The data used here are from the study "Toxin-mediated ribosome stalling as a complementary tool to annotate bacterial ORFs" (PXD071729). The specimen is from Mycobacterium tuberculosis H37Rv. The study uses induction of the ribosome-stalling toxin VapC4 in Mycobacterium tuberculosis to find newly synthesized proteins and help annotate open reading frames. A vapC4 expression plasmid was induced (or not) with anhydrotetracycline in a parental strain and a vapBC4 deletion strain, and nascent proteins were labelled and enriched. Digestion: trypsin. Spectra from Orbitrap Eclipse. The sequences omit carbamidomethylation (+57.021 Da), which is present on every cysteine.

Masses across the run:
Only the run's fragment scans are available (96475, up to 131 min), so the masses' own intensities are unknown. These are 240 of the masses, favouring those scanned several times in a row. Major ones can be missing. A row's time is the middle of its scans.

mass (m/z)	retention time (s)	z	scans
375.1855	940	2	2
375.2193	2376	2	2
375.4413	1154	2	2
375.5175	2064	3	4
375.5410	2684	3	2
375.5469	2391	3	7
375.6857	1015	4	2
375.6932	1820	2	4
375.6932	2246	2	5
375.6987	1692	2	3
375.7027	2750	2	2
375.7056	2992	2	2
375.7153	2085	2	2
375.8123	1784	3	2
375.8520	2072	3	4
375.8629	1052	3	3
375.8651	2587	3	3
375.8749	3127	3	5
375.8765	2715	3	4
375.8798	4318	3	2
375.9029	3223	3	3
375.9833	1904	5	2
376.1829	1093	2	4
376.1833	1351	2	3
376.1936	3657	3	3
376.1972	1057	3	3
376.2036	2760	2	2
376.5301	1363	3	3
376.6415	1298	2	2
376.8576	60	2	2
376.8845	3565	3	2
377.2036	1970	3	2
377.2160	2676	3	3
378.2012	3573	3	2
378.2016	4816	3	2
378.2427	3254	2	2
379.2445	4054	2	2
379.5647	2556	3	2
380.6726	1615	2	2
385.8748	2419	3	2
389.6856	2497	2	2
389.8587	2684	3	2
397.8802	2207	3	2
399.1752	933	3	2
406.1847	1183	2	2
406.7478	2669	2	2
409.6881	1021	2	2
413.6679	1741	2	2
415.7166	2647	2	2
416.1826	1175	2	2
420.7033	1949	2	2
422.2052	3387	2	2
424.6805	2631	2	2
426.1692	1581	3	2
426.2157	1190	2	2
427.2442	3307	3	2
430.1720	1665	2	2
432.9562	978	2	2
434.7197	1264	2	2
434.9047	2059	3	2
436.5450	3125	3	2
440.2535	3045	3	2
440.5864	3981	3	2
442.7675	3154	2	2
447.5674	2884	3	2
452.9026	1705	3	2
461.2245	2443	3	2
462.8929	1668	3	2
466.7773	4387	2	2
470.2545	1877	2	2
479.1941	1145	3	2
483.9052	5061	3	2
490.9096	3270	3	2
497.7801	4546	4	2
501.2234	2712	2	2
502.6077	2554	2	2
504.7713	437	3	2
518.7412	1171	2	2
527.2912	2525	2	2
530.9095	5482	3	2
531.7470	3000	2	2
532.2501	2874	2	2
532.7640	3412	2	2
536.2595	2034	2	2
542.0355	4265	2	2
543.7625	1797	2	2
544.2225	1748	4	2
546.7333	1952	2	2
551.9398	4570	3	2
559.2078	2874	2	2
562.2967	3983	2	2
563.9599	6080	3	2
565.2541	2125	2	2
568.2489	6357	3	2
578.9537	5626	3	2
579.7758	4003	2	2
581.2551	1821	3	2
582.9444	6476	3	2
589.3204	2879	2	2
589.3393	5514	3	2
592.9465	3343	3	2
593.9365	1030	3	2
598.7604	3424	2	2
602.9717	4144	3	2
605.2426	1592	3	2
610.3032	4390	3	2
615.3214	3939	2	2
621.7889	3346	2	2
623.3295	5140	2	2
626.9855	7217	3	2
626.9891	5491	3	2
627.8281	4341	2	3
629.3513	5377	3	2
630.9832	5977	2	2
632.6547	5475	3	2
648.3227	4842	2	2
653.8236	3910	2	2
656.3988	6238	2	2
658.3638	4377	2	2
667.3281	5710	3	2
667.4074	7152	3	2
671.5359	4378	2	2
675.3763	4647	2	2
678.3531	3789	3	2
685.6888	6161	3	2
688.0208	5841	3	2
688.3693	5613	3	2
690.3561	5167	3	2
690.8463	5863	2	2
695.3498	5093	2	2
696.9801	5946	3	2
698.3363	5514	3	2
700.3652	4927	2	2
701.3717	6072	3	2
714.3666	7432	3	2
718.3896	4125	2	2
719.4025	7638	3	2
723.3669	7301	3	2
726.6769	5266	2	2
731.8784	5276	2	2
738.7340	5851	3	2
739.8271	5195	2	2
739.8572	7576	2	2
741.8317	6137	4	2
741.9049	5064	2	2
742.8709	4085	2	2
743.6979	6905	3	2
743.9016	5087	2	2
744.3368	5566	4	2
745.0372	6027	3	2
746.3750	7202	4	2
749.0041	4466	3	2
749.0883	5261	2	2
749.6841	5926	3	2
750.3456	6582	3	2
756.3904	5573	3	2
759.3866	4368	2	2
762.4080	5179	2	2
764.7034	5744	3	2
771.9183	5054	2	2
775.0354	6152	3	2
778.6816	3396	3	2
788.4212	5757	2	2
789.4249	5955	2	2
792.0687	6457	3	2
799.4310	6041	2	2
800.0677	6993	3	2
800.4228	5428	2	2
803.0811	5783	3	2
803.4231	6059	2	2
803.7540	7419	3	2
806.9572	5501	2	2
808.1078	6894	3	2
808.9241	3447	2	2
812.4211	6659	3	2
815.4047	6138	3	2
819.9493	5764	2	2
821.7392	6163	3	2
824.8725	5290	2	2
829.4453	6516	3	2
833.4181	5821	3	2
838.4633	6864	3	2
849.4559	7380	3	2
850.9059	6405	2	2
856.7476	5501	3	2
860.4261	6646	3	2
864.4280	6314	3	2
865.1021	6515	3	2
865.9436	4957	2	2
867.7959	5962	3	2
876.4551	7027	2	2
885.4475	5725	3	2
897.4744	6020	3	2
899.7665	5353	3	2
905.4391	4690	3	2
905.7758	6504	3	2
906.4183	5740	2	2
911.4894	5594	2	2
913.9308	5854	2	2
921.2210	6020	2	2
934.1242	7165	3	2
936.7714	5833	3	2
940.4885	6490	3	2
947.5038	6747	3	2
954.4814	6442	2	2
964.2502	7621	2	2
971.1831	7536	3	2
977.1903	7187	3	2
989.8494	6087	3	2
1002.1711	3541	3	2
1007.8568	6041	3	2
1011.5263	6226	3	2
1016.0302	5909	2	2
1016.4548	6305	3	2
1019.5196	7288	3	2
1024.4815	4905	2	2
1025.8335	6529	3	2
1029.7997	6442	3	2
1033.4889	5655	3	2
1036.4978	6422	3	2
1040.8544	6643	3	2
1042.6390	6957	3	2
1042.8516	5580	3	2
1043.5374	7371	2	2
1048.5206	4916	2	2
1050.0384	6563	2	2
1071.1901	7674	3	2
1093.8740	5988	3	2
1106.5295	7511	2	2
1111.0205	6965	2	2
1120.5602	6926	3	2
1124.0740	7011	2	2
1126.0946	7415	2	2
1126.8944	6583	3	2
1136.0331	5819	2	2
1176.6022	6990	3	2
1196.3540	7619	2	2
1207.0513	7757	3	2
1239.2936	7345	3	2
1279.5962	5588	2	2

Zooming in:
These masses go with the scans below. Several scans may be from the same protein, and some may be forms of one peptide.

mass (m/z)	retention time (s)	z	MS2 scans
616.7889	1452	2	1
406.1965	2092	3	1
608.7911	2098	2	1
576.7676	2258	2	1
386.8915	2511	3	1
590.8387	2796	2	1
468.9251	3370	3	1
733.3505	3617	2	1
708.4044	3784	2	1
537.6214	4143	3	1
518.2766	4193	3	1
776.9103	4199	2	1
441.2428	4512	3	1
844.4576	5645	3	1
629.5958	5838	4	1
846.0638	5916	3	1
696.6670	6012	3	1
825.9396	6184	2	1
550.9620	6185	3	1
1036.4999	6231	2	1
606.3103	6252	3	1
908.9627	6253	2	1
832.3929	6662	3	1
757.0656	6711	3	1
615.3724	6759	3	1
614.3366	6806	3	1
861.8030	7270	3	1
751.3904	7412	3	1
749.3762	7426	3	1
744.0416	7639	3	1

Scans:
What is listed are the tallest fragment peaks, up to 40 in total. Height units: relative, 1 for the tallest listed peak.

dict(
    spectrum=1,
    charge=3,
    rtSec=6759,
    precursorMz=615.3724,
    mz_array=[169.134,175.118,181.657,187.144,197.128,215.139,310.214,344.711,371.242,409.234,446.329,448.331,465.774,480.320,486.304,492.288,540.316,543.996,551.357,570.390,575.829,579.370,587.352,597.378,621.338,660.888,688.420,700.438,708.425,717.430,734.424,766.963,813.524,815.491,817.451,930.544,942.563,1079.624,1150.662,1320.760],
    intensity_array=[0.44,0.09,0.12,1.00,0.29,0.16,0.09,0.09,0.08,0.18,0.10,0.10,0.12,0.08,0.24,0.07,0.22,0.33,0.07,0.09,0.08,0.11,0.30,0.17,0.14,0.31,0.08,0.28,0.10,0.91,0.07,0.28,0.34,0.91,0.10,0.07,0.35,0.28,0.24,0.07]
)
Identified fragments: 175.118 [y1]; 486.304 [y4]; 587.352 [y5]; 700.438 [y6]; 813.524 [y7]; 942.563 [y8]; 1079.624 [y9]; 540.316 [y9(2+)]; 1150.662 [y10]; 575.829 [y10(2+)]; 1320.760 [y12]; 660.888 [y12(2+)]; 717.430 [y13(2+)]; 766.963 [y14(2+)]; 815.491 [y15(2+)]; 543.996 [y15(3+)]; 215.139 [b2]; 371.242 [y3-H2O]; 708.425 [y13-H2O(2+)]; 197.128 [b2-H2O]; 187.144 [a2]; 310.214 [internal-LPV]; 480.320 [internal-PVLGL]; 551.357 [internal-PVLGLA]
Candidate: TLPVLGLAHELITPTLR
How sure: 99%

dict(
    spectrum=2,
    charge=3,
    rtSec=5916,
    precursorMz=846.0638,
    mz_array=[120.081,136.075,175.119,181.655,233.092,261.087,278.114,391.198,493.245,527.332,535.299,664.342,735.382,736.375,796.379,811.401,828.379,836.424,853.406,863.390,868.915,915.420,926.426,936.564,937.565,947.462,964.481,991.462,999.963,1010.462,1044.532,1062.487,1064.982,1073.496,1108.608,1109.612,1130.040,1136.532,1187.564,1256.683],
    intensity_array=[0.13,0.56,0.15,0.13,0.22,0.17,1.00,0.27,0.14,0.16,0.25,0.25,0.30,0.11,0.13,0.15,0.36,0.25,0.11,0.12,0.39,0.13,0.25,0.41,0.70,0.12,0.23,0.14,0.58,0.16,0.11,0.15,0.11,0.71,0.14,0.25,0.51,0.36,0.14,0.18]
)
Identified fragments: 175.119 [y1]; 535.299 [y5]; 664.342 [y6]; 735.382 [y7]; 836.424 [y8]; 964.481 [y9]; 1136.532 [y11]; 811.401 [y15(2+)]; 868.915 [y16(2+)]; 926.426 [y17(2+)]; 999.963 [y18(2+)]; 1073.496 [y19(2+)]; 1130.040 [y20(2+)]; 278.114 [b2]; 391.198 [b3]; 947.462 [y9-NH3]; 1062.487 [y10-NH3]; 1064.982 [y19-NH3(2+)]; 261.087 [b2-NH3]; 120.081 [F immonium]; 136.075 [Y immonium]
Candidate: YNLFFDDRTLDGDQTAEFGGVR
How sure: 99%

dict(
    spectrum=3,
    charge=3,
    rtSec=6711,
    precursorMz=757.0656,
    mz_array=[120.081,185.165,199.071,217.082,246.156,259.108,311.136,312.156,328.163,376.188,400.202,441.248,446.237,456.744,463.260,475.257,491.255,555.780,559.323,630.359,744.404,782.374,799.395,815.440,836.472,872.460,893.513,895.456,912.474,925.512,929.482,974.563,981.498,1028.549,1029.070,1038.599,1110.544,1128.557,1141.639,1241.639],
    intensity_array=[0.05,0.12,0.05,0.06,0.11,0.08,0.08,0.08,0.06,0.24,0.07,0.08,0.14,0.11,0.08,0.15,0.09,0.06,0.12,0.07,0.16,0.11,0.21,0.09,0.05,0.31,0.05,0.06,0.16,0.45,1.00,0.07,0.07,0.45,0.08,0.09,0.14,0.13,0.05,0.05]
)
Identified fragments: 246.156 [y2]; 446.237 [y4]; 559.323 [y5]; 630.359 [y6]; 744.404 [y7]; 815.440 [y8]; 872.460 [y9]; 929.482 [y10]; 1028.549 [y11]; 1141.639 [y12]; 328.163 [b3]; 441.248 [b4]; 799.395 [b7]; 912.474 [b8]; 1128.557 [b10]; 1241.639 [b11]; 311.136 [b3-NH3]; 782.374 [b7-NH3]; 895.456 [b8-NH3]; 981.498 [b9-H2O]; 1110.544 [b10-H2O]; 199.071 [internal-SE-H2O]; 217.082 [internal-SE]
Candidate: QAQITQEISEIVGGANALAEAR
How sure: 99%

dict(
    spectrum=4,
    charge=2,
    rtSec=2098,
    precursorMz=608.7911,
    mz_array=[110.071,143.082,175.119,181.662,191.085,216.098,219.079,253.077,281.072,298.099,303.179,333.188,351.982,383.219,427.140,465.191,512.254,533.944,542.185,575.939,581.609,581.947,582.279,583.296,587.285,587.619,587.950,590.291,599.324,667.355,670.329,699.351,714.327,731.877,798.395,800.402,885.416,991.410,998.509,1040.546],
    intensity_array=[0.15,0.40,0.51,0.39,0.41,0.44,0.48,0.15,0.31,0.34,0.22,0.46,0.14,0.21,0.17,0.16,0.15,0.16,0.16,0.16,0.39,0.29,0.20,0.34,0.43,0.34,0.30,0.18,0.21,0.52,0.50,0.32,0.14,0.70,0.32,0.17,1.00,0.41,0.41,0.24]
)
Identified fragments: 175.119 [y1]; 383.219 [y3]; 512.254 [y4]; 583.296 [y5]; 670.329 [y6]; 798.395 [y7]; 885.416 [y8]; 998.509 [y9]; 219.079 [b2]; 191.085 [a2]; 110.071 [H immonium]
Candidate: SMLSQSAEAHR
How sure: 99%

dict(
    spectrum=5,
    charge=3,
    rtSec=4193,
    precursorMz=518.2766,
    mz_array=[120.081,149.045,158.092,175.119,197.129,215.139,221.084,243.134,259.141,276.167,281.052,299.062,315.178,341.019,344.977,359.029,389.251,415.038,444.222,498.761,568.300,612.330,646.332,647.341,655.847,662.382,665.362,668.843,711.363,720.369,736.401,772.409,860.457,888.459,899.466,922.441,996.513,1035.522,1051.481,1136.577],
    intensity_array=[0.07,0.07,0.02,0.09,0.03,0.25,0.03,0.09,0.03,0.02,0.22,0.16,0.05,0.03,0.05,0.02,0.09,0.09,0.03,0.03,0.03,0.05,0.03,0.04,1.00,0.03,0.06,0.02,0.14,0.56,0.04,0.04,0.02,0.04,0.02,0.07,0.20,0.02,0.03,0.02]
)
Identified fragments: 175.119 [y1]; 276.167 [y2]; 389.251 [y3]; 665.362 [y5]; 736.401 [y6]; 899.466 [y7]; 996.513 [y8]; 498.761 [y8(2+)]; 612.330 [y10(2+)]; 655.847 [y11(2+)]; 720.369 [y12(2+)]; 243.134 [b2]; 888.459 [b8]; 1035.522 [b9]; 158.092 [y1-NH3]; 259.141 [y2-NH3]; 568.300 [y9-NH3(2+)]; 711.363 [y12-H2O(2+)]; 215.139 [a2]; 315.178 [internal-SAR]; 444.222 [internal-ESAR]; 120.081 [F immonium]
Candidate: LESARPYAFEITR
How sure: 99%

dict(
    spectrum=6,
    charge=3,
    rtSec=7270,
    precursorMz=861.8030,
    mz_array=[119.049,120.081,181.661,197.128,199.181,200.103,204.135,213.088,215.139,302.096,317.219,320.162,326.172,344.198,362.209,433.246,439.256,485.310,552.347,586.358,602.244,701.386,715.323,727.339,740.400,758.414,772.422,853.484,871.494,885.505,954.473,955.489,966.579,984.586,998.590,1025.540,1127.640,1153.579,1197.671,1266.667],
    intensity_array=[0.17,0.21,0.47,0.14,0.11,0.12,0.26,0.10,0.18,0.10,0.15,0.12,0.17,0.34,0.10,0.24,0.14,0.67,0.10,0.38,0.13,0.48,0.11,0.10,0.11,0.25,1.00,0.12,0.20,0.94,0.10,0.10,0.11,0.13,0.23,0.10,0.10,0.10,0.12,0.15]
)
Identified fragments: 204.135 [y2]; 317.219 [y3]; 485.310 [y5]; 586.358 [y6]; 701.386 [y7]; 772.422 [y8]; 885.505 [y9]; 998.590 [y10]; 215.139 [b2]; 362.209 [b3]; 433.246 [b4]; 758.414 [b7]; 871.494 [b8]; 984.586 [b9]; 197.128 [b2-H2O]; 344.198 [b3-H2O]; 740.400 [b7-H2O]; 853.484 [b8-H2O]; 200.103 [internal-AQ]; 213.088 [internal-PD]; 320.162 [internal-TFA]; 326.172 [internal-PDI]; 439.256 [internal-PDIL]; 120.081 [F immonium]
Candidate: LTFAPDILLTDGEAQLLADTPALGK
How sure: 99%

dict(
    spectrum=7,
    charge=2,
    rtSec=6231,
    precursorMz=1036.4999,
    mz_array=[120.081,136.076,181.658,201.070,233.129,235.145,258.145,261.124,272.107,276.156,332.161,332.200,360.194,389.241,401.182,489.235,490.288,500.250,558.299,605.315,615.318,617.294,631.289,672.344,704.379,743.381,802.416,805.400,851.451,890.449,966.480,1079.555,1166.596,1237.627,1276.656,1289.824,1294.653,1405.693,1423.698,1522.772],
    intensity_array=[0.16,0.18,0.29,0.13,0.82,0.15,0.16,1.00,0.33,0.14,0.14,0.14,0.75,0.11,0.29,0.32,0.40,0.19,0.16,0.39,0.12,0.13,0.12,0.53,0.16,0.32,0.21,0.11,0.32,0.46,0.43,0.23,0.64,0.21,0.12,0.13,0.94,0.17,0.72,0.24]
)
Identified fragments: 276.156 [y2]; 389.241 [y3]; 490.288 [y4]; 605.315 [y5]; 704.379 [y6]; 851.451 [y7]; 966.480 [y8]; 1079.555 [y9]; 1166.596 [y10]; 1237.627 [y11]; 1294.653 [y12]; 1423.698 [y13]; 1522.772 [y14]; 258.145 [y2-H2O]; 1276.656 [y12-H2O]; 1405.693 [y13-H2O]; 201.070 [b2-H2O]; 272.107 [b3-H2O]; 631.289 [b6-H2O]; 233.129 [internal-PY-CO]; 261.124 [internal-PY]; 332.161 [internal-APY]; 360.194 [internal-PYV]; 489.235 [internal-PYVE]; 617.294 [internal-PYVEGA]; 120.081 [F immonium]; 136.076 [Y immonium]
Candidate: MSAPYVEGASIDFVDTIEK
How sure: 99%

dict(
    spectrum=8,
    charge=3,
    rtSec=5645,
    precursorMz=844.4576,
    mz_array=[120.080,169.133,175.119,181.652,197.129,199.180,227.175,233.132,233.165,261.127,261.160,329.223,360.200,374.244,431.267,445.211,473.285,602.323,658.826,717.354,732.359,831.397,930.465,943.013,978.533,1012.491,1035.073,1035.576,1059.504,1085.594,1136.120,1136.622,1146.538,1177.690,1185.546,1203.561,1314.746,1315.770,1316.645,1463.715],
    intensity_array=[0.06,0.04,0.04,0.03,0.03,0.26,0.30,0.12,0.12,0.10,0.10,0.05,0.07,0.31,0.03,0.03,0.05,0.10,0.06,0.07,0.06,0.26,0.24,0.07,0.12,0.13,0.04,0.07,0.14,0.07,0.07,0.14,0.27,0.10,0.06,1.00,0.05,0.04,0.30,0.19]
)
Identified fragments: 1177.690 [y10]; 1314.746 [y11]; 943.013 [y17(2+)]; 978.533 [y18(2+)]; 1035.073 [y19(2+)]; 1085.594 [y20(2+)]; 1136.120 [y21(2+)]; 261.127 [b2]; 197.129 [b2-CH4SO]; 445.211 [b4-H2O]; 717.354 [b14-H2O(2+)]; 233.132 [a2]; 1035.576 [y19(2+) 13C]; 1136.622 [y21(2+) 13C]
Candidate: M[+15.9949]LTTLAAEAALDHPLLVERPEPK
How sure: 90%
Probable co-eluting peptide: IIFLGSEVNDEIANR (2+), giving 175.119 [y1]; 227.175 [b2]; 360.200 [y3]; 374.244 [b3]; 473.285 [y4]; 602.323 [y5]; 831.397 [y7]; 930.465 [y8]; 1059.504 [y9]; 1146.538 [y10]; 1203.561 [y11]; 1316.645 [y12]; 1463.715 [y13]

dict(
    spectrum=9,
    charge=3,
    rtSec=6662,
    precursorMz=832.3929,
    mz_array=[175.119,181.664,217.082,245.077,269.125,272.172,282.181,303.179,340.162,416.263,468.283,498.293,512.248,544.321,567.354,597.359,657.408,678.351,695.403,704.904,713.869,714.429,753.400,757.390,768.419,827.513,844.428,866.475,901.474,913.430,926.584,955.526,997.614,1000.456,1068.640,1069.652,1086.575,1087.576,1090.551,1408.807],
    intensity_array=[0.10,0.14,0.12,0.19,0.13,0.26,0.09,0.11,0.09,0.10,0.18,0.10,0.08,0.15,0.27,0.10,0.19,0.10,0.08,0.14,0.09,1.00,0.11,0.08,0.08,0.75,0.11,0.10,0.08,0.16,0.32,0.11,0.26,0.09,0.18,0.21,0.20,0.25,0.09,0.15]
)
Identified fragments: 175.119 [y1]; 913.430 [y8]; 1000.456 [y9]; 1090.551 [y20(2+)]; 245.077 [b2]; 217.082 [a2]
Candidate: DEAPADLAGQLWDLSGWTEAGHR
How sure: 60%
Probable co-eluting peptide: VSPLAVQMIM[+15.9949]PNGAAAVIGLQLGAR (3+), giving 303.179 [y3]; 416.263 [y4]; 468.283 [b5]; 544.321 [y5]; 567.354 [b6]; 657.408 [y6]; 714.429 [y7]; 827.513 [y8]; 926.584 [y9]; 997.614 [y10]; 1086.575 [b10]

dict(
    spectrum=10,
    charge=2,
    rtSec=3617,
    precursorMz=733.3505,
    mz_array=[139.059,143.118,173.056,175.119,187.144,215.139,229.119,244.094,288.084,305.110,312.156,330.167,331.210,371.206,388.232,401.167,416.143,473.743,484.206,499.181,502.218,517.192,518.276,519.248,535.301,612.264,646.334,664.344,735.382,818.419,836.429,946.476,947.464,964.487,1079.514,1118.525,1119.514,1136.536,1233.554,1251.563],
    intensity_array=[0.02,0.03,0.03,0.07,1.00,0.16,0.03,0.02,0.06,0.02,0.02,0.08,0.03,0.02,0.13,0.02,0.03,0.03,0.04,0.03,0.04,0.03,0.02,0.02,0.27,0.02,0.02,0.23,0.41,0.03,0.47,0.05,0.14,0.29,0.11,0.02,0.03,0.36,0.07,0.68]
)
Against scan 2, the neutral mass is about 1070.48 Da lighter. Recurring here: scan 2's y1, y5, y6, y7, y8, y9 and y11.
Identified fragments: 175.119 [y1]; 331.210 [y3]; 388.232 [y4]; 535.301 [y5]; 664.344 [y6]; 735.382 [y7]; 836.429 [y8]; 964.487 [y9]; 1079.514 [y10]; 1136.536 [y11]; 1251.563 [y12]; 215.139 [b2]; 330.167 [b3]; 502.218 [b5]; 371.206 [y4-NH3]; 518.276 [y5-NH3]; 646.334 [y6-H2O]; 818.419 [y8-H2O]; 946.476 [y9-H2O]; 947.464 [y9-NH3]; 473.743 [y9-H2O(2+)]; 1118.525 [y11-H2O]; 1119.514 [y11-NH3]; 1233.554 [y12-H2O]; 312.156 [b3-H2O]; 484.206 [b5-H2O]; 612.264 [b6-H2O]; 187.144 [a2]; 173.056 [internal-DG]; 229.119 [internal-LD]; 244.094 [internal-DQ]; 288.084 [internal-DGD]; 401.167 [internal-LDGD]; 416.143 [internal-DGDQ]
Candidate: TLDGDQTAEFGGVR
How sure: 99%

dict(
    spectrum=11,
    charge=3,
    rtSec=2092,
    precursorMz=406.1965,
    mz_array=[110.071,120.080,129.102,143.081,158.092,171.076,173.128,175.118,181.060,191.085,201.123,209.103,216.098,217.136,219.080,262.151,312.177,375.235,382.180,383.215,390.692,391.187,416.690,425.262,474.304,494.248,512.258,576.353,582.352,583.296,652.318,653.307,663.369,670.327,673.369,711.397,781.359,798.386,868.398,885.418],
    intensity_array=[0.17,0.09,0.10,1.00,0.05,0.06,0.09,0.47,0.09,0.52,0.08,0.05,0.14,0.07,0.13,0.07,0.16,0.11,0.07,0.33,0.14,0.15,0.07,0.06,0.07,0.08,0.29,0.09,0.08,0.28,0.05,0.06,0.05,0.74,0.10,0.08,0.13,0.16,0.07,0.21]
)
The same neutral mass as scan 4, at another charge and at about the same time. The peaks in common include that scan's b2, y1, y3, y4, y5, y6, y7 and y8.
Identified fragments: 175.118 [y1]; 312.177 [y2]; 383.215 [y3]; 512.258 [y4]; 583.296 [y5]; 670.327 [y6]; 798.386 [y7]; 885.418 [y8]; 219.080 [b2]; 158.092 [y1-NH3]; 494.248 [y4-H2O]; 652.318 [y6-H2O]; 653.307 [y6-NH3]; 781.359 [y7-NH3]; 390.692 [y7-H2O(2+)]; 391.187 [y7-NH3(2+)]; 868.398 [y8-NH3]; 191.085 [a2]; 173.128 [internal-LS-CO]; 201.123 [internal-LS]; 209.103 [internal-AH]; 216.098 [internal-SQ]; 110.071 [H immonium]
Candidate: SMLSQSAEAHR
How sure: 99%

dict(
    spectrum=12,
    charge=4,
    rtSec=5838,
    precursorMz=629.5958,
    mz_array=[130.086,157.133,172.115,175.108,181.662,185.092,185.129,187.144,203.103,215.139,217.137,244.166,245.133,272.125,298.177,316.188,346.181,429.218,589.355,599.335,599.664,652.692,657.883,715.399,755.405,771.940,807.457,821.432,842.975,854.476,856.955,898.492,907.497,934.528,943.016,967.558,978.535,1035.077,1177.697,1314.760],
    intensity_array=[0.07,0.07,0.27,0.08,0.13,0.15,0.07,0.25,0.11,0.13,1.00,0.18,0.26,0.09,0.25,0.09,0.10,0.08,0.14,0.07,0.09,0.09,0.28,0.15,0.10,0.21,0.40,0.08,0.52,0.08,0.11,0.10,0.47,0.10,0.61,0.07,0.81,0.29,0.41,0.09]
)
Relative to scan 8, the neutral mass is about 16.00 Da lighter. The peaks in common include that scan's y10, y11, y17(2+), y18(2+) and y19(2+). Shifted by that mass: scan 8's b2 to 245.133.
Identified fragments: 244.166 [y2]; 755.405 [y6]; 854.476 [y7]; 967.558 [y8]; 1177.697 [y10]; 589.355 [y10(2+)]; 1314.760 [y11]; 657.883 [y11(2+)]; 715.399 [y12(2+)]; 771.940 [y13(2+)]; 807.457 [y14(2+)]; 842.975 [y15(2+)]; 907.497 [y16(2+)]; 943.016 [y17(2+)]; 978.535 [y18(2+)]; 652.692 [y18(3+)]; 1035.077 [y19(2+)]; 245.133 [b2]; 346.181 [b3]; 130.086 [y1-NH3]; 898.492 [y16-H2O(2+)]; 429.218 [b4-H2O]; 217.137 [a2]; 157.133 [internal-LA-CO]; 175.108 [internal-TT-CO]; 185.092 [internal-TT-H2O]; 185.129 [internal-LA]; 187.144 [internal-LT-CO]; 203.103 [internal-TT]; 215.139 [internal-LT]; 272.125 [internal-AAE]; 298.177 [internal-LTT-H2O]; 316.188 [internal-LTT]
Candidate: MLTTLAAEAALDHPLLVERPEPK
How sure: 99%

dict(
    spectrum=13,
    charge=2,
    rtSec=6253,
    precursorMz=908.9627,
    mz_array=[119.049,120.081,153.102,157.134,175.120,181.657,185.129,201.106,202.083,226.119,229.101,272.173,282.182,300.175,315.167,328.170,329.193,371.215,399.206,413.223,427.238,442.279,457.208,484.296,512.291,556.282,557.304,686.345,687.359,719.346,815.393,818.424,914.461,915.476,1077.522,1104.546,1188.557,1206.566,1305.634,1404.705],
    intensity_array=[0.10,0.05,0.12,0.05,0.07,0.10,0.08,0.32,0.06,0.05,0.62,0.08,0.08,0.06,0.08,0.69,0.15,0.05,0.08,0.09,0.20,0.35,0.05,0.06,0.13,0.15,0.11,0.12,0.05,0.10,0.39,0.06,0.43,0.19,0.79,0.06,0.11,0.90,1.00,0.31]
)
Identified fragments: 175.120 [y1]; 272.173 [y2]; 329.193 [y3]; 442.279 [y4]; 557.304 [y5]; 686.345 [y6]; 815.393 [y7]; 914.461 [y8]; 1077.522 [y9]; 1206.566 [y10]; 1305.634 [y11]; 1404.705 [y12]; 185.129 [b2]; 282.182 [b3]; 413.223 [b4]; 512.291 [b5]; 1188.557 [y10-H2O]; 157.134 [a2]; 484.296 [a5]; 201.106 [internal-PM-CO]; 229.101 [internal-PM]; 328.170 [internal-PMV]; 399.206 [internal-APMV]; 427.238 [internal-PMVV]; 556.282 [internal-PMVVE]; 719.346 [internal-PMVVEY]
Candidate: IAPMVVEYVEEDIGPR
How sure: 99%

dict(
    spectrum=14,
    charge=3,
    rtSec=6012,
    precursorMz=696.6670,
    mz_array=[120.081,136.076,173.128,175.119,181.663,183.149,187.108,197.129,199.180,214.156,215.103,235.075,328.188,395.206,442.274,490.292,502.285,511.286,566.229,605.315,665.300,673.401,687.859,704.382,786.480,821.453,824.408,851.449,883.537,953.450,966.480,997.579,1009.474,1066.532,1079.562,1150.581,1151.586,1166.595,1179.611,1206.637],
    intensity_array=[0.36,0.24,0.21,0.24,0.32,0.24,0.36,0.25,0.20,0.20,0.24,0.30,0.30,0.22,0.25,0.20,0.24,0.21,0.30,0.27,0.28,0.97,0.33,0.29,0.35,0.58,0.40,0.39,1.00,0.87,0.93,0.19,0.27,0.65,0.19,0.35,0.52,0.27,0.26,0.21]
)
Against scan 7, the neutral mass is about 15.99 Da heavier. Shared peaks include scan 7's y4, y5, y6, y7, y8, y9 and y10.
Identified fragments: 490.292 [y4]; 605.315 [y5]; 704.382 [y6]; 851.449 [y7]; 966.480 [y8]; 1079.562 [y9]; 1166.595 [y10]; 235.075 [b2]; 566.229 [b5]; 665.300 [b6]; 120.081 [F immonium]; 136.076 [Y immonium]
Candidate: M[+15.9949]SAPYVEGASIDFVDTIEK
How sure: 99%

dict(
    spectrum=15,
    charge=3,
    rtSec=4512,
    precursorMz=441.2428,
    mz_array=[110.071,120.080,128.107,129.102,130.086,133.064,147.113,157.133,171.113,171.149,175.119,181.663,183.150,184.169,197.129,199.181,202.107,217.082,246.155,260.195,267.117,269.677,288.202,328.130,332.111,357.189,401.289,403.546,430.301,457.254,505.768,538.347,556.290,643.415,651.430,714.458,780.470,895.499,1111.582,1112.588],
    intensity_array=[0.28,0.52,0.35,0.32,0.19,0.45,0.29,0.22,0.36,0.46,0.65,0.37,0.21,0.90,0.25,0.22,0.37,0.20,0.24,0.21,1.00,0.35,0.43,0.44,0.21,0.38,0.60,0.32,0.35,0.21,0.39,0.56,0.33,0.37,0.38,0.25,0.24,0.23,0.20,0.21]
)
Identified fragments: 175.119 [y1]; 288.202 [y2]; 401.289 [y3]; 538.347 [y4]; 269.677 [y4(2+)]; 651.430 [y5]; 780.470 [y6]; 895.499 [y7]; 505.768 [y8(2+)]; 1111.582 [y9]; 556.290 [y9(2+)]; 403.546 [y10(3+)]; 183.150 [a2]; 332.111 [internal-TDD]; 110.071 [H immonium]; 1112.588 [y9 13C]
Candidate: LPTDDELHLIR
How sure: 99%

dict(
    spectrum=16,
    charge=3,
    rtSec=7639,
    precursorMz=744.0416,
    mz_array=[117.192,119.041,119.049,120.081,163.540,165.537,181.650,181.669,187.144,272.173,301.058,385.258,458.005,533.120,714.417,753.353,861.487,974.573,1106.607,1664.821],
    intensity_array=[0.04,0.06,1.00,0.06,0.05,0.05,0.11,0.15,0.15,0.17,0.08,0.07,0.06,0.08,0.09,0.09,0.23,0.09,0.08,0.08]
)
Identified fragments: 272.173 [y2]; 385.258 [y3]; 714.417 [y6]; 861.487 [y7]; 974.573 [y8]; 187.144 [a2]; 120.081 [F immonium]
Candidate: TLYSFEPDATMLFESLLPR
How sure: 90%

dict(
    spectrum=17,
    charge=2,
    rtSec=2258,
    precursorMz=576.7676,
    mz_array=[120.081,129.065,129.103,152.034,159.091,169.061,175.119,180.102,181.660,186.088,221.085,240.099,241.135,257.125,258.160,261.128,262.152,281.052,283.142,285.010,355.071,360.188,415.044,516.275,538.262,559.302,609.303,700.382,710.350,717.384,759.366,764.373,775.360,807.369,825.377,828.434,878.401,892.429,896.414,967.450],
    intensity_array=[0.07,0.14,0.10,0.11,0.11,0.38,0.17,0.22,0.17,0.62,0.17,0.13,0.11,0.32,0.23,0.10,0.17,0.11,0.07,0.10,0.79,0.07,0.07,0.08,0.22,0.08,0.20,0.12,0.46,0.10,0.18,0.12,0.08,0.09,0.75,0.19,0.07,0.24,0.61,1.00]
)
Identified fragments: 175.119 [y1]; 262.152 [y2]; 538.262 [y4]; 609.303 [y5]; 710.350 [y6]; 825.377 [y7]; 896.414 [y8]; 967.450 [y9]; 186.088 [b2]; 257.125 [b3]; 807.369 [y7-H2O]; 878.401 [y8-H2O]; 169.061 [b2-NH3]; 240.099 [b3-NH3]; 120.081 [F immonium]
Candidate: GQAADTAFESR
How sure: 99%

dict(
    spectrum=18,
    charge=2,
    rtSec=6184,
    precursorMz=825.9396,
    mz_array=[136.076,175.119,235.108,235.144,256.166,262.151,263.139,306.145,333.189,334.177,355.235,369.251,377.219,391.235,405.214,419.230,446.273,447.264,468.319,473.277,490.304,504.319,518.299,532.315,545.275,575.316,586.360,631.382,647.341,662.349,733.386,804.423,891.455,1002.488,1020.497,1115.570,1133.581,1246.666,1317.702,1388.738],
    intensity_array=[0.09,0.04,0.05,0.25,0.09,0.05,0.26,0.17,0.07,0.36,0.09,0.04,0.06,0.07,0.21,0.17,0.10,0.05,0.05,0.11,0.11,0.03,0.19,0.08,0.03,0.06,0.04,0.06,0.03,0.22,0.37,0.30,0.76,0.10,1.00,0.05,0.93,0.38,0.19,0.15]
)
Identified fragments: 175.119 [y1]; 262.151 [y2]; 333.189 [y3]; 446.273 [y4]; 575.316 [y5]; 662.349 [y6]; 733.386 [y7]; 804.423 [y8]; 891.455 [y9]; 1020.497 [y10]; 1133.581 [y11]; 1246.666 [y12]; 1317.702 [y13]; 1388.738 [y14]; 263.139 [b2]; 334.177 [b3]; 405.214 [b4]; 518.299 [b5]; 631.382 [b6]; 1002.488 [y10-H2O]; 1115.570 [y11-H2O]; 235.144 [a2]; 377.219 [a4]; 490.304 [a5]; 235.108 [internal-YA]; 256.166 [internal-AAL]; 306.145 [internal-YAA]; 369.251 [internal-AALL]; 419.230 [internal-YAAL]; 136.076 [Y immonium]
Candidate: VYAALLESAASELASR
How sure: 99%

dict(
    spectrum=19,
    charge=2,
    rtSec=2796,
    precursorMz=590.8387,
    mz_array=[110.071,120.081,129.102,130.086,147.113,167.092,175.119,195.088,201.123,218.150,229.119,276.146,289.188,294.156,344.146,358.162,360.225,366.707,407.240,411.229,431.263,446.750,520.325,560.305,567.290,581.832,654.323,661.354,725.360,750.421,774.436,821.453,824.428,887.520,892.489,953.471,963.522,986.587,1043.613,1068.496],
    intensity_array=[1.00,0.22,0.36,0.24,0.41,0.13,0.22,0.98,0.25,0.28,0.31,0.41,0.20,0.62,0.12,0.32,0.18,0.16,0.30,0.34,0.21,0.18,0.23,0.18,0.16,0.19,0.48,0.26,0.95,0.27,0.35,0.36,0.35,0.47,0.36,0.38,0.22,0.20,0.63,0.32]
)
Identified fragments: 147.113 [y1]; 218.150 [y2]; 289.188 [y3]; 360.225 [y4]; 431.263 [y5]; 560.305 [y6]; 661.354 [y7]; 774.436 [y8]; 887.520 [y9]; 986.587 [y10]; 1043.613 [y11]; 195.088 [b2]; 294.156 [b3]; 407.240 [b4]; 520.325 [b5]; 750.421 [b7]; 821.453 [b8]; 411.229 [b8(2+)]; 892.489 [b9]; 446.750 [b9(2+)]; 963.522 [b10]; 129.102 [y1-H2O]; 130.086 [y1-NH3]; 201.123 [y2-NH3]; 276.146 [b3-H2O]; 366.707 [b7-H2O(2+)]; 167.092 [a2]; 581.832 [prec-H2O(2+)]; 110.071 [H immonium]
Candidate: HGVILTEAAAAK
How sure: 99%

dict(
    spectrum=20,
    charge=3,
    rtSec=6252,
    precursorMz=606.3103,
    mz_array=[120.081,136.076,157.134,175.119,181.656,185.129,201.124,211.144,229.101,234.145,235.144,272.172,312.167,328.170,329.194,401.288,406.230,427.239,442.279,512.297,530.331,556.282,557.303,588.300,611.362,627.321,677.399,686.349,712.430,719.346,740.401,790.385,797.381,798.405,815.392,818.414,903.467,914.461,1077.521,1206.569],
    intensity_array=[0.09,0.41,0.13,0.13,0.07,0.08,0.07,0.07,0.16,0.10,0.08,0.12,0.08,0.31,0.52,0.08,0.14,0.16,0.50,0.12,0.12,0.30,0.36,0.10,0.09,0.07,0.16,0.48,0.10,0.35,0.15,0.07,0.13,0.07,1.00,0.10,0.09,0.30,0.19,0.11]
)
The same neutral mass as scan 13, at another charge and at about the same time. Shared peaks include scan 13's y3, y4, y5, y6, y7, y8, y9 and y10.
Identified fragments: 175.119 [y1]; 272.172 [y2]; 329.194 [y3]; 442.279 [y4]; 557.303 [y5]; 686.349 [y6]; 815.392 [y7]; 914.461 [y8]; 1077.521 [y9]; 1206.569 [y10]; 185.129 [b2]; 512.297 [b5]; 611.362 [b6]; 740.401 [b7]; 903.467 [b8]; 312.167 [y3-NH3]; 797.381 [y7-H2O]; 157.134 [a2]; 229.101 [internal-PM]; 328.170 [internal-PMV]; 427.239 [internal-PMVV]; 556.282 [internal-PMVVE]; 719.346 [internal-PMVVEY]; 136.076 [Y immonium]
Candidate: IAPMVVEYVEEDIGPR
How sure: 99%

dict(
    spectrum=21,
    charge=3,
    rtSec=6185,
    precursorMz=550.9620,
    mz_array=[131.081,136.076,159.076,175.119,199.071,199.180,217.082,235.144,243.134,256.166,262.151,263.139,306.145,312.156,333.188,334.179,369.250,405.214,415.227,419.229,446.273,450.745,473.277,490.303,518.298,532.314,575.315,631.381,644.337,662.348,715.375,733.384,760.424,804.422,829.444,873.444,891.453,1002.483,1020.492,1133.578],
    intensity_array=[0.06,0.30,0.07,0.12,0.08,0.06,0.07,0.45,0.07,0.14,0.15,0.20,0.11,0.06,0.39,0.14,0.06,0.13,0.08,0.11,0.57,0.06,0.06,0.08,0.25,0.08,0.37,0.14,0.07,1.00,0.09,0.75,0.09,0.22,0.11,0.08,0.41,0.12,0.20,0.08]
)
The same neutral mass as scan 18, at another charge and at about the same time. Recurring here: that scan's y4, y5, y6, y7, y8, y9, y10 and y11.
Identified fragments: 175.119 [y1]; 262.151 [y2]; 333.188 [y3]; 446.273 [y4]; 575.315 [y5]; 662.348 [y6]; 733.384 [y7]; 804.422 [y8]; 891.453 [y9]; 1020.492 [y10]; 1133.578 [y11]; 263.139 [b2]; 334.179 [b3]; 405.214 [b4]; 518.298 [b5]; 631.381 [b6]; 760.424 [b7]; 644.337 [y6-H2O]; 715.375 [y7-H2O]; 873.444 [y9-H2O]; 1002.483 [y10-H2O]; 829.444 [b8-H2O]; 235.144 [a2]; 490.303 [a5]; 131.081 [internal-SA-CO]; 159.076 [internal-SA]; 199.071 [internal-ES-H2O]; 217.082 [internal-ES]; 243.134 [internal-LE]; 256.166 [internal-AAL]; 306.145 [internal-YAA]; 369.250 [internal-AALL]; 419.229 [internal-YAAL]; 136.076 [Y immonium]
Candidate: VYAALLESAASELASR
How sure: 99%

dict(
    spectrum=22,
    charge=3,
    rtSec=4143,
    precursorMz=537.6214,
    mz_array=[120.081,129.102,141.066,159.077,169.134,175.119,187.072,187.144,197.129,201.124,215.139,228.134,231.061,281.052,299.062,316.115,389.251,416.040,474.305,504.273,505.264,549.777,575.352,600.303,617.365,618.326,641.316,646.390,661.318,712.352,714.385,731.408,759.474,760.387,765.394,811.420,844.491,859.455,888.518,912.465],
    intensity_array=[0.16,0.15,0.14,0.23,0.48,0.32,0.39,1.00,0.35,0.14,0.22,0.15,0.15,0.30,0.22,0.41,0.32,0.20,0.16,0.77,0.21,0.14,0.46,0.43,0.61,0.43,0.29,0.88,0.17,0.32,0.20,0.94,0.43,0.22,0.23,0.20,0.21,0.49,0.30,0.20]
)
Identified fragments: 175.119 [y1]; 641.316 [y7]; 712.352 [y8]; 811.420 [y9]; 912.465 [y10]; 549.777 [y11(2+)]; 600.303 [y12(2+)]; 215.139 [b2]; 197.129 [b2-H2O]; 187.144 [a2]
Candidate: TLPVTWTVAHGGSAGR picked at isotope +1
How sure: 99%

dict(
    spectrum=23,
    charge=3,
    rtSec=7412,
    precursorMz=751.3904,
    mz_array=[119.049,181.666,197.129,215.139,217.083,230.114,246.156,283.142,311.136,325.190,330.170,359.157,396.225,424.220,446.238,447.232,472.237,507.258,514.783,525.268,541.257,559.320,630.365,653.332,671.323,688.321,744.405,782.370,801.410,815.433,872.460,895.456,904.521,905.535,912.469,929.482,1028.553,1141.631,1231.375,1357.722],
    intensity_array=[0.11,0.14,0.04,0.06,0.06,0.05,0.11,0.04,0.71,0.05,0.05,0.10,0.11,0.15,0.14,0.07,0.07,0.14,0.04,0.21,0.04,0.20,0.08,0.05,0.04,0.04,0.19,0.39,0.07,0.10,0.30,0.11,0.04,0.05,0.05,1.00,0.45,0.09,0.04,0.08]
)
Against scan 3, the neutral mass is about 17.03 Da lighter. Shared peaks include that scan's y5, y6, y7, y8, y9, y10, y11 and y12. Moved by the same mass: that scan's b3 to 311.136, b4 to 424.220, b7 to 782.370, b8 to 895.456.
Identified fragments: 246.156 [y2]; 446.238 [y4]; 559.320 [y5]; 630.365 [y6]; 744.405 [y7]; 815.433 [y8]; 872.460 [y9]; 929.482 [y10]; 1028.553 [y11]; 514.783 [y11(2+)]; 1141.631 [y12]; 1357.722 [y14]; 311.136 [b3]; 424.220 [b4]; 525.268 [b5]; 653.332 [b6]; 782.370 [b7]; 895.456 [b8]; 912.469 [y10-NH3]; 507.258 [b5-H2O]; 283.142 [a3]; 396.225 [a4]; 197.129 [internal-IT-H2O]; 215.139 [internal-IT]; 217.083 [internal-SE]; 230.114 [internal-TQ]; 359.157 [internal-TQE]
Candidate: [-17.0265]-QAQITQEISEIVGGANALAEAR
How sure: 99%

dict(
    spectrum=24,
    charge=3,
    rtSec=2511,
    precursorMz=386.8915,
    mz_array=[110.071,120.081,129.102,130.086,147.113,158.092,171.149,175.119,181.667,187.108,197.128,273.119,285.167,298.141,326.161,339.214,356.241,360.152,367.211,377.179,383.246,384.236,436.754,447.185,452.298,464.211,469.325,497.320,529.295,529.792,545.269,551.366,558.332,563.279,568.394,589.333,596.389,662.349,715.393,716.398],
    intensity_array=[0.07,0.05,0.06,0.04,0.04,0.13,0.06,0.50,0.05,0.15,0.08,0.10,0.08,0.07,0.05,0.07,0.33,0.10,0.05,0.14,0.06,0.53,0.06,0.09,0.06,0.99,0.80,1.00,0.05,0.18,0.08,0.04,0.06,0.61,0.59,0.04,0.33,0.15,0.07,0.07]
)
Identified fragments: 175.119 [y1]; 377.179 [y3]; 464.211 [y4]; 563.279 [y5]; 662.349 [y6]; 285.167 [b3]; 384.236 [b4]; 497.320 [b5]; 596.389 [b6]; 158.092 [y1-NH3]; 273.119 [y2-NH3]; 360.152 [y3-NH3]; 447.185 [y4-NH3]; 545.269 [y5-H2O]; 367.211 [b4-NH3]; 356.241 [a4]; 469.325 [a5]; 568.394 [a6]; 187.108 [internal-VS]
Candidate: RAGVLVVSSDR
How sure: 99%

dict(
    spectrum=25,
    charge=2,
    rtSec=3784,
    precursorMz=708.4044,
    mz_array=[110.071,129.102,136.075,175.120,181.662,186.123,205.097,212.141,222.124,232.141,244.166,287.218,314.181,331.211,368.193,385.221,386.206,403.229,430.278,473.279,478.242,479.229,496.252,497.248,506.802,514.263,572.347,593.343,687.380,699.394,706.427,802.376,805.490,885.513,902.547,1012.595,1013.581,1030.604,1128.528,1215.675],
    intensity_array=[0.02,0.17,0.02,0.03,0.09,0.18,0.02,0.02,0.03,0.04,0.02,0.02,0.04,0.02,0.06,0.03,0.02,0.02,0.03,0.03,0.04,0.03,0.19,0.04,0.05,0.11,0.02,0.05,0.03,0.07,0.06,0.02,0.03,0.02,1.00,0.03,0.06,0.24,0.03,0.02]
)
Identified fragments: 175.120 [y1]; 232.141 [y2]; 331.211 [y3]; 430.278 [y4]; 593.343 [y5]; 706.427 [y6]; 805.490 [y7]; 902.547 [y8]; 1030.604 [y9]; 386.206 [b4]; 514.263 [b5]; 314.181 [y3-NH3]; 885.513 [y8-NH3]; 1013.581 [y9-NH3]; 368.193 [b4-H2O]; 496.252 [b5-H2O]; 403.229 [b8-H2O(2+)]; 699.394 [prec-H2O(2+)]; 186.123 [internal-GK]; 385.221 [internal-AGKQ]; 473.279 [internal-PVLY]; 572.347 [internal-PVLYV]; 136.075 [Y immonium]
Candidate: EAGKQPVLYVVGR
How sure: 99%

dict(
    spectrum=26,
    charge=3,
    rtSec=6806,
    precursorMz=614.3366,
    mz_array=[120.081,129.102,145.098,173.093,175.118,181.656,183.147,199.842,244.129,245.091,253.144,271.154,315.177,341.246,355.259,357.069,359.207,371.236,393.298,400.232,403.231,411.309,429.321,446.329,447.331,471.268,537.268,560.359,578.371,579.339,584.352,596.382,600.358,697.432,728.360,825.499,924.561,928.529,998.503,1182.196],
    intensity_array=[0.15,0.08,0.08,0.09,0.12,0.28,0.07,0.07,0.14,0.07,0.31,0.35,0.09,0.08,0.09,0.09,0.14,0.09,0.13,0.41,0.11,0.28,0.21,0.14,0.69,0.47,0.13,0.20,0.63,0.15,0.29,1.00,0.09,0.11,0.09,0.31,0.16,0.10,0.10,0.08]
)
Identified fragments: 175.118 [y1]; 400.232 [y4]; 471.268 [y5]; 584.352 [y6]; 697.432 [y7]; 825.499 [y9]; 924.561 [y10]; 173.093 [b2]; 244.129 [b3]; 998.503 [b11-H2O]; 145.098 [a2]
Candidate: TAALMAASAEVGALLAGAPR
How sure: 90%

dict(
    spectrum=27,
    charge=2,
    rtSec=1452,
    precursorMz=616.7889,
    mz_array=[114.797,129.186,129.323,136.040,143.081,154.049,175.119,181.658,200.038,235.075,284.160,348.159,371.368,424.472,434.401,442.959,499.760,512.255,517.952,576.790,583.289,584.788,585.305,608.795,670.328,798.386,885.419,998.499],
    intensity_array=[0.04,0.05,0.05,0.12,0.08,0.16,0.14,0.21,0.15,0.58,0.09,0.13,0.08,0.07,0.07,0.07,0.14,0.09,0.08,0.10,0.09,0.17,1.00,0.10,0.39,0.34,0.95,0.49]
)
Against scan 11, the neutral mass is about 16.00 Da heavier. Shared peaks include that scan's y1, y4, y5, y6, y7 and y8. Shifted by that mass: that scan's b2 to 235.075.
Identified fragments: 175.119 [y1]; 512.255 [y4]; 583.289 [y5]; 670.328 [y6]; 798.386 [y7]; 885.419 [y8]; 998.499 [y9]; 499.760 [y9(2+)]; 235.075 [b2]; 348.159 [b3]; 284.160 [b3-CH4SO]; 584.788 [prec-CH4SO(2+)]
Candidate: SM[+15.9949]LSQSAEAHR
How sure: 99%

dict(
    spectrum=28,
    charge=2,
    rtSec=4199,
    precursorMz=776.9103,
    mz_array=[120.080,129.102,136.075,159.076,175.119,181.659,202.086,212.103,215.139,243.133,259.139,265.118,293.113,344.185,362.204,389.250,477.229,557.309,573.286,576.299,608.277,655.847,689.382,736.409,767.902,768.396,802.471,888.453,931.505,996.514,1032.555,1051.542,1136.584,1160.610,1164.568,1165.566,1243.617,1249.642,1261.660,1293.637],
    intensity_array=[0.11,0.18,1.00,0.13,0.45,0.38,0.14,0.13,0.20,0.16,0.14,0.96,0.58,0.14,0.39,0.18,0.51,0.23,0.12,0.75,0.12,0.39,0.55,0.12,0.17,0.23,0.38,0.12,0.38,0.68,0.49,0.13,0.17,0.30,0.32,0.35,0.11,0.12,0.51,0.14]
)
Same neutral mass as scan 5, at another charge and at about the same time. Recurring here: that scan's b2, b8, y1, y3, y8 and y11(2+).
Identified fragments: 175.119 [y1]; 389.250 [y3]; 996.514 [y8]; 655.847 [y11(2+)]; 243.133 [b2]; 557.309 [b5]; 888.453 [b8]; 1164.568 [b10]; 259.139 [y2-NH3]; 215.139 [a2]; 767.902 [prec-H2O(2+)]; 768.396 [prec-NH3(2+)]; 120.080 [F immonium]; 136.075 [Y immonium]; 1165.566 [b10 13C]
Candidate: LESARPYAFEITR
How sure: 99%
Probable co-eluting peptide: YETGATELIVDGTGK (2+), giving 293.113 [b2]; 362.204 [y4]; 477.229 [y5]; 576.299 [y6]; 689.382 [y7]; 802.471 [y8]; 931.505 [y9]; 1032.555 [y10]; 1160.610 [y12]; 1261.660 [y13]

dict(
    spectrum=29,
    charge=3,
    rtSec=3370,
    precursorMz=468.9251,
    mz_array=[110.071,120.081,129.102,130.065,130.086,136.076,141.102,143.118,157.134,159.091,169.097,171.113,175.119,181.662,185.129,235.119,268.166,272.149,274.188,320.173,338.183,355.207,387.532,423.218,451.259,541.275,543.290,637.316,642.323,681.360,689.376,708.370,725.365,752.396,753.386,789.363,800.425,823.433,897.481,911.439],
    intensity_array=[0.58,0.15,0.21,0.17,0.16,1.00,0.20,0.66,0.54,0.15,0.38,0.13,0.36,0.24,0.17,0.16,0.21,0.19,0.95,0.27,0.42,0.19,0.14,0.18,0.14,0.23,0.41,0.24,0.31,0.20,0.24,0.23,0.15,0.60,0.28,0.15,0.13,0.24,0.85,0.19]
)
Identified fragments: 175.119 [y1]; 274.188 [y2]; 543.290 [y5]; 272.149 [y5(2+)]; 800.425 [y8]; 897.481 [y9]; 171.113 [b2]; 143.118 [a2]; 320.173 [internal-SLH-H2O]; 338.183 [internal-SLH]; 110.071 [H immonium]
Candidate: AVSLHPGVTPGDVR
How sure: 90%

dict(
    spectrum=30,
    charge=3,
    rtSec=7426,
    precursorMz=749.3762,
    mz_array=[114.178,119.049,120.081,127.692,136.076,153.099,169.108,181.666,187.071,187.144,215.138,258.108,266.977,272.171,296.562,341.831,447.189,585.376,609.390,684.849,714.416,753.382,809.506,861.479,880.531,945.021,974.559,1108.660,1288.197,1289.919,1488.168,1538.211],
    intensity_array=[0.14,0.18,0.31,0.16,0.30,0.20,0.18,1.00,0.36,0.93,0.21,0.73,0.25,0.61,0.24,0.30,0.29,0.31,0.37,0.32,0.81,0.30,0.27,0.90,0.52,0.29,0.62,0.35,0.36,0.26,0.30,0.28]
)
Relative to scan 16, this peptide measures about 16.00 Da heavier. Recurring here: that scan's y2, y6, y7 and y8.
Identified fragments: 272.171 [y2]; 585.376 [y5]; 714.416 [y6]; 861.479 [y7]; 974.559 [y8]; 753.382 [y13(2+)]; 215.138 [b2]; 187.144 [a2]; 187.071 [internal-DA]; 120.081 [F immonium]; 136.076 [Y immonium]
Candidate: TLYSFEPDATM[+15.9949]LFESLLPR
How sure: 90%

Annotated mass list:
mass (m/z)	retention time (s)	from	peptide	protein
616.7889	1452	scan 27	SM[+15.9949]LSQSAEAHR	atpG
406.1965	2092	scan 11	SMLSQSAEAHR	atpG
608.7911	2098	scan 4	SMLSQSAEAHR	atpG
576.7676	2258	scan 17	GQAADTAFESR	Rv3398c
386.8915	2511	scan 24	RAGVLVVSSDR	atpG
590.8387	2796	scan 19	HGVILTEAAAAK	Rv2204c
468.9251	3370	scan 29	AVSLHPGVTPGDVR	ipdB
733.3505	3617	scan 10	TLDGDQTAEFGGVR	Rv2204c
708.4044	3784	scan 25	EAGKQPVLYVVGR	atpG
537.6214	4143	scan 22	TLPVTWTVAHGGSAGR picked at isotope +1	Rv3398c
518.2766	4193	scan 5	LESARPYAFEITR	atpG
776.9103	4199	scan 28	LESARPYAFEITR	atpG
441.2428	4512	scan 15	LPTDDELHLIR	ipdB
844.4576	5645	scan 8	M[+15.9949]LTTLAAEAALDHPLLVERPEPK	atpG
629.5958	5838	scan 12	MLTTLAAEAALDHPLLVERPEPK	atpG
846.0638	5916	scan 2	YNLFFDDRTLDGDQTAEFGGVR	Rv2204c
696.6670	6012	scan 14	M[+15.9949]SAPYVEGASIDFVDTIEK	Rv2204c
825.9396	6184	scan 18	VYAALLESAASELASR	atpG
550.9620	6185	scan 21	VYAALLESAASELASR	atpG
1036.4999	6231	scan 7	MSAPYVEGASIDFVDTIEK	Rv2204c
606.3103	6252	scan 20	IAPMVVEYVEEDIGPR	atpG
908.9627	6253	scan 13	IAPMVVEYVEEDIGPR	atpG
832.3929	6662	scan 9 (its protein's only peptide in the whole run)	DEAPADLAGQLWDLSGWTEAGHR (uncertain)	PaaX domain-containing protein, C-domain protein (I6WZ26), if the peptide is right (rests on one peptide)
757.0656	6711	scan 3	QAQITQEISEIVGGANALAEAR	atpG
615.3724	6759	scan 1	TLPVLGLAHELITPTLR	Rv3398c
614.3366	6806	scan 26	TAALMAASAEVGALLAGAPR	Rv3398c
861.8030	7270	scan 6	LTFAPDILLTDGEAQLLADTPALGK	ipdB
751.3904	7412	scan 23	[-17.0265]-QAQITQEISEIVGGANALAEAR	atpG
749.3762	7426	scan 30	TLYSFEPDATM[+15.9949]LFESLLPR	atpG
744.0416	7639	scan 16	TLYSFEPDATMLFESLLPR	atpG

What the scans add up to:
- Scans 1, 17, 22 and 26: 4 peptides of (2E,6E)-farnesyl diphosphate synthase (Rv3398c, P9WKH1). These scans cover residues 23-39, 176-186, 202-221 and 268-283 of its 359 residues.
- Scans 2, 7, 10, 14 and 19: 4 peptides of Protein Rv2204c (Rv2204c, P9WMN5). These scans cover residues 12-23, 52-73 and 79-97 of its 118 residues.
- Scans 3, 4, 5, 8, 11, 12, 13, 16, 18, 20, 21, 23, 24, 25, 27, 28 and 30: 9 peptides of ATP synthase gamma chain (atpG, P9WPU9). These scans cover residues 40-86, 109-121, 191-236, 242-257 and 284-305 of its 305 residues.
- Scans 6, 15 and 29: 3 peptides of Cholesterol ring-cleaving hydrolase IpdB subunit (ipdB, P9WPV9). These scans cover residues 40-64, 194-207 and 225-235 of its 250 residues.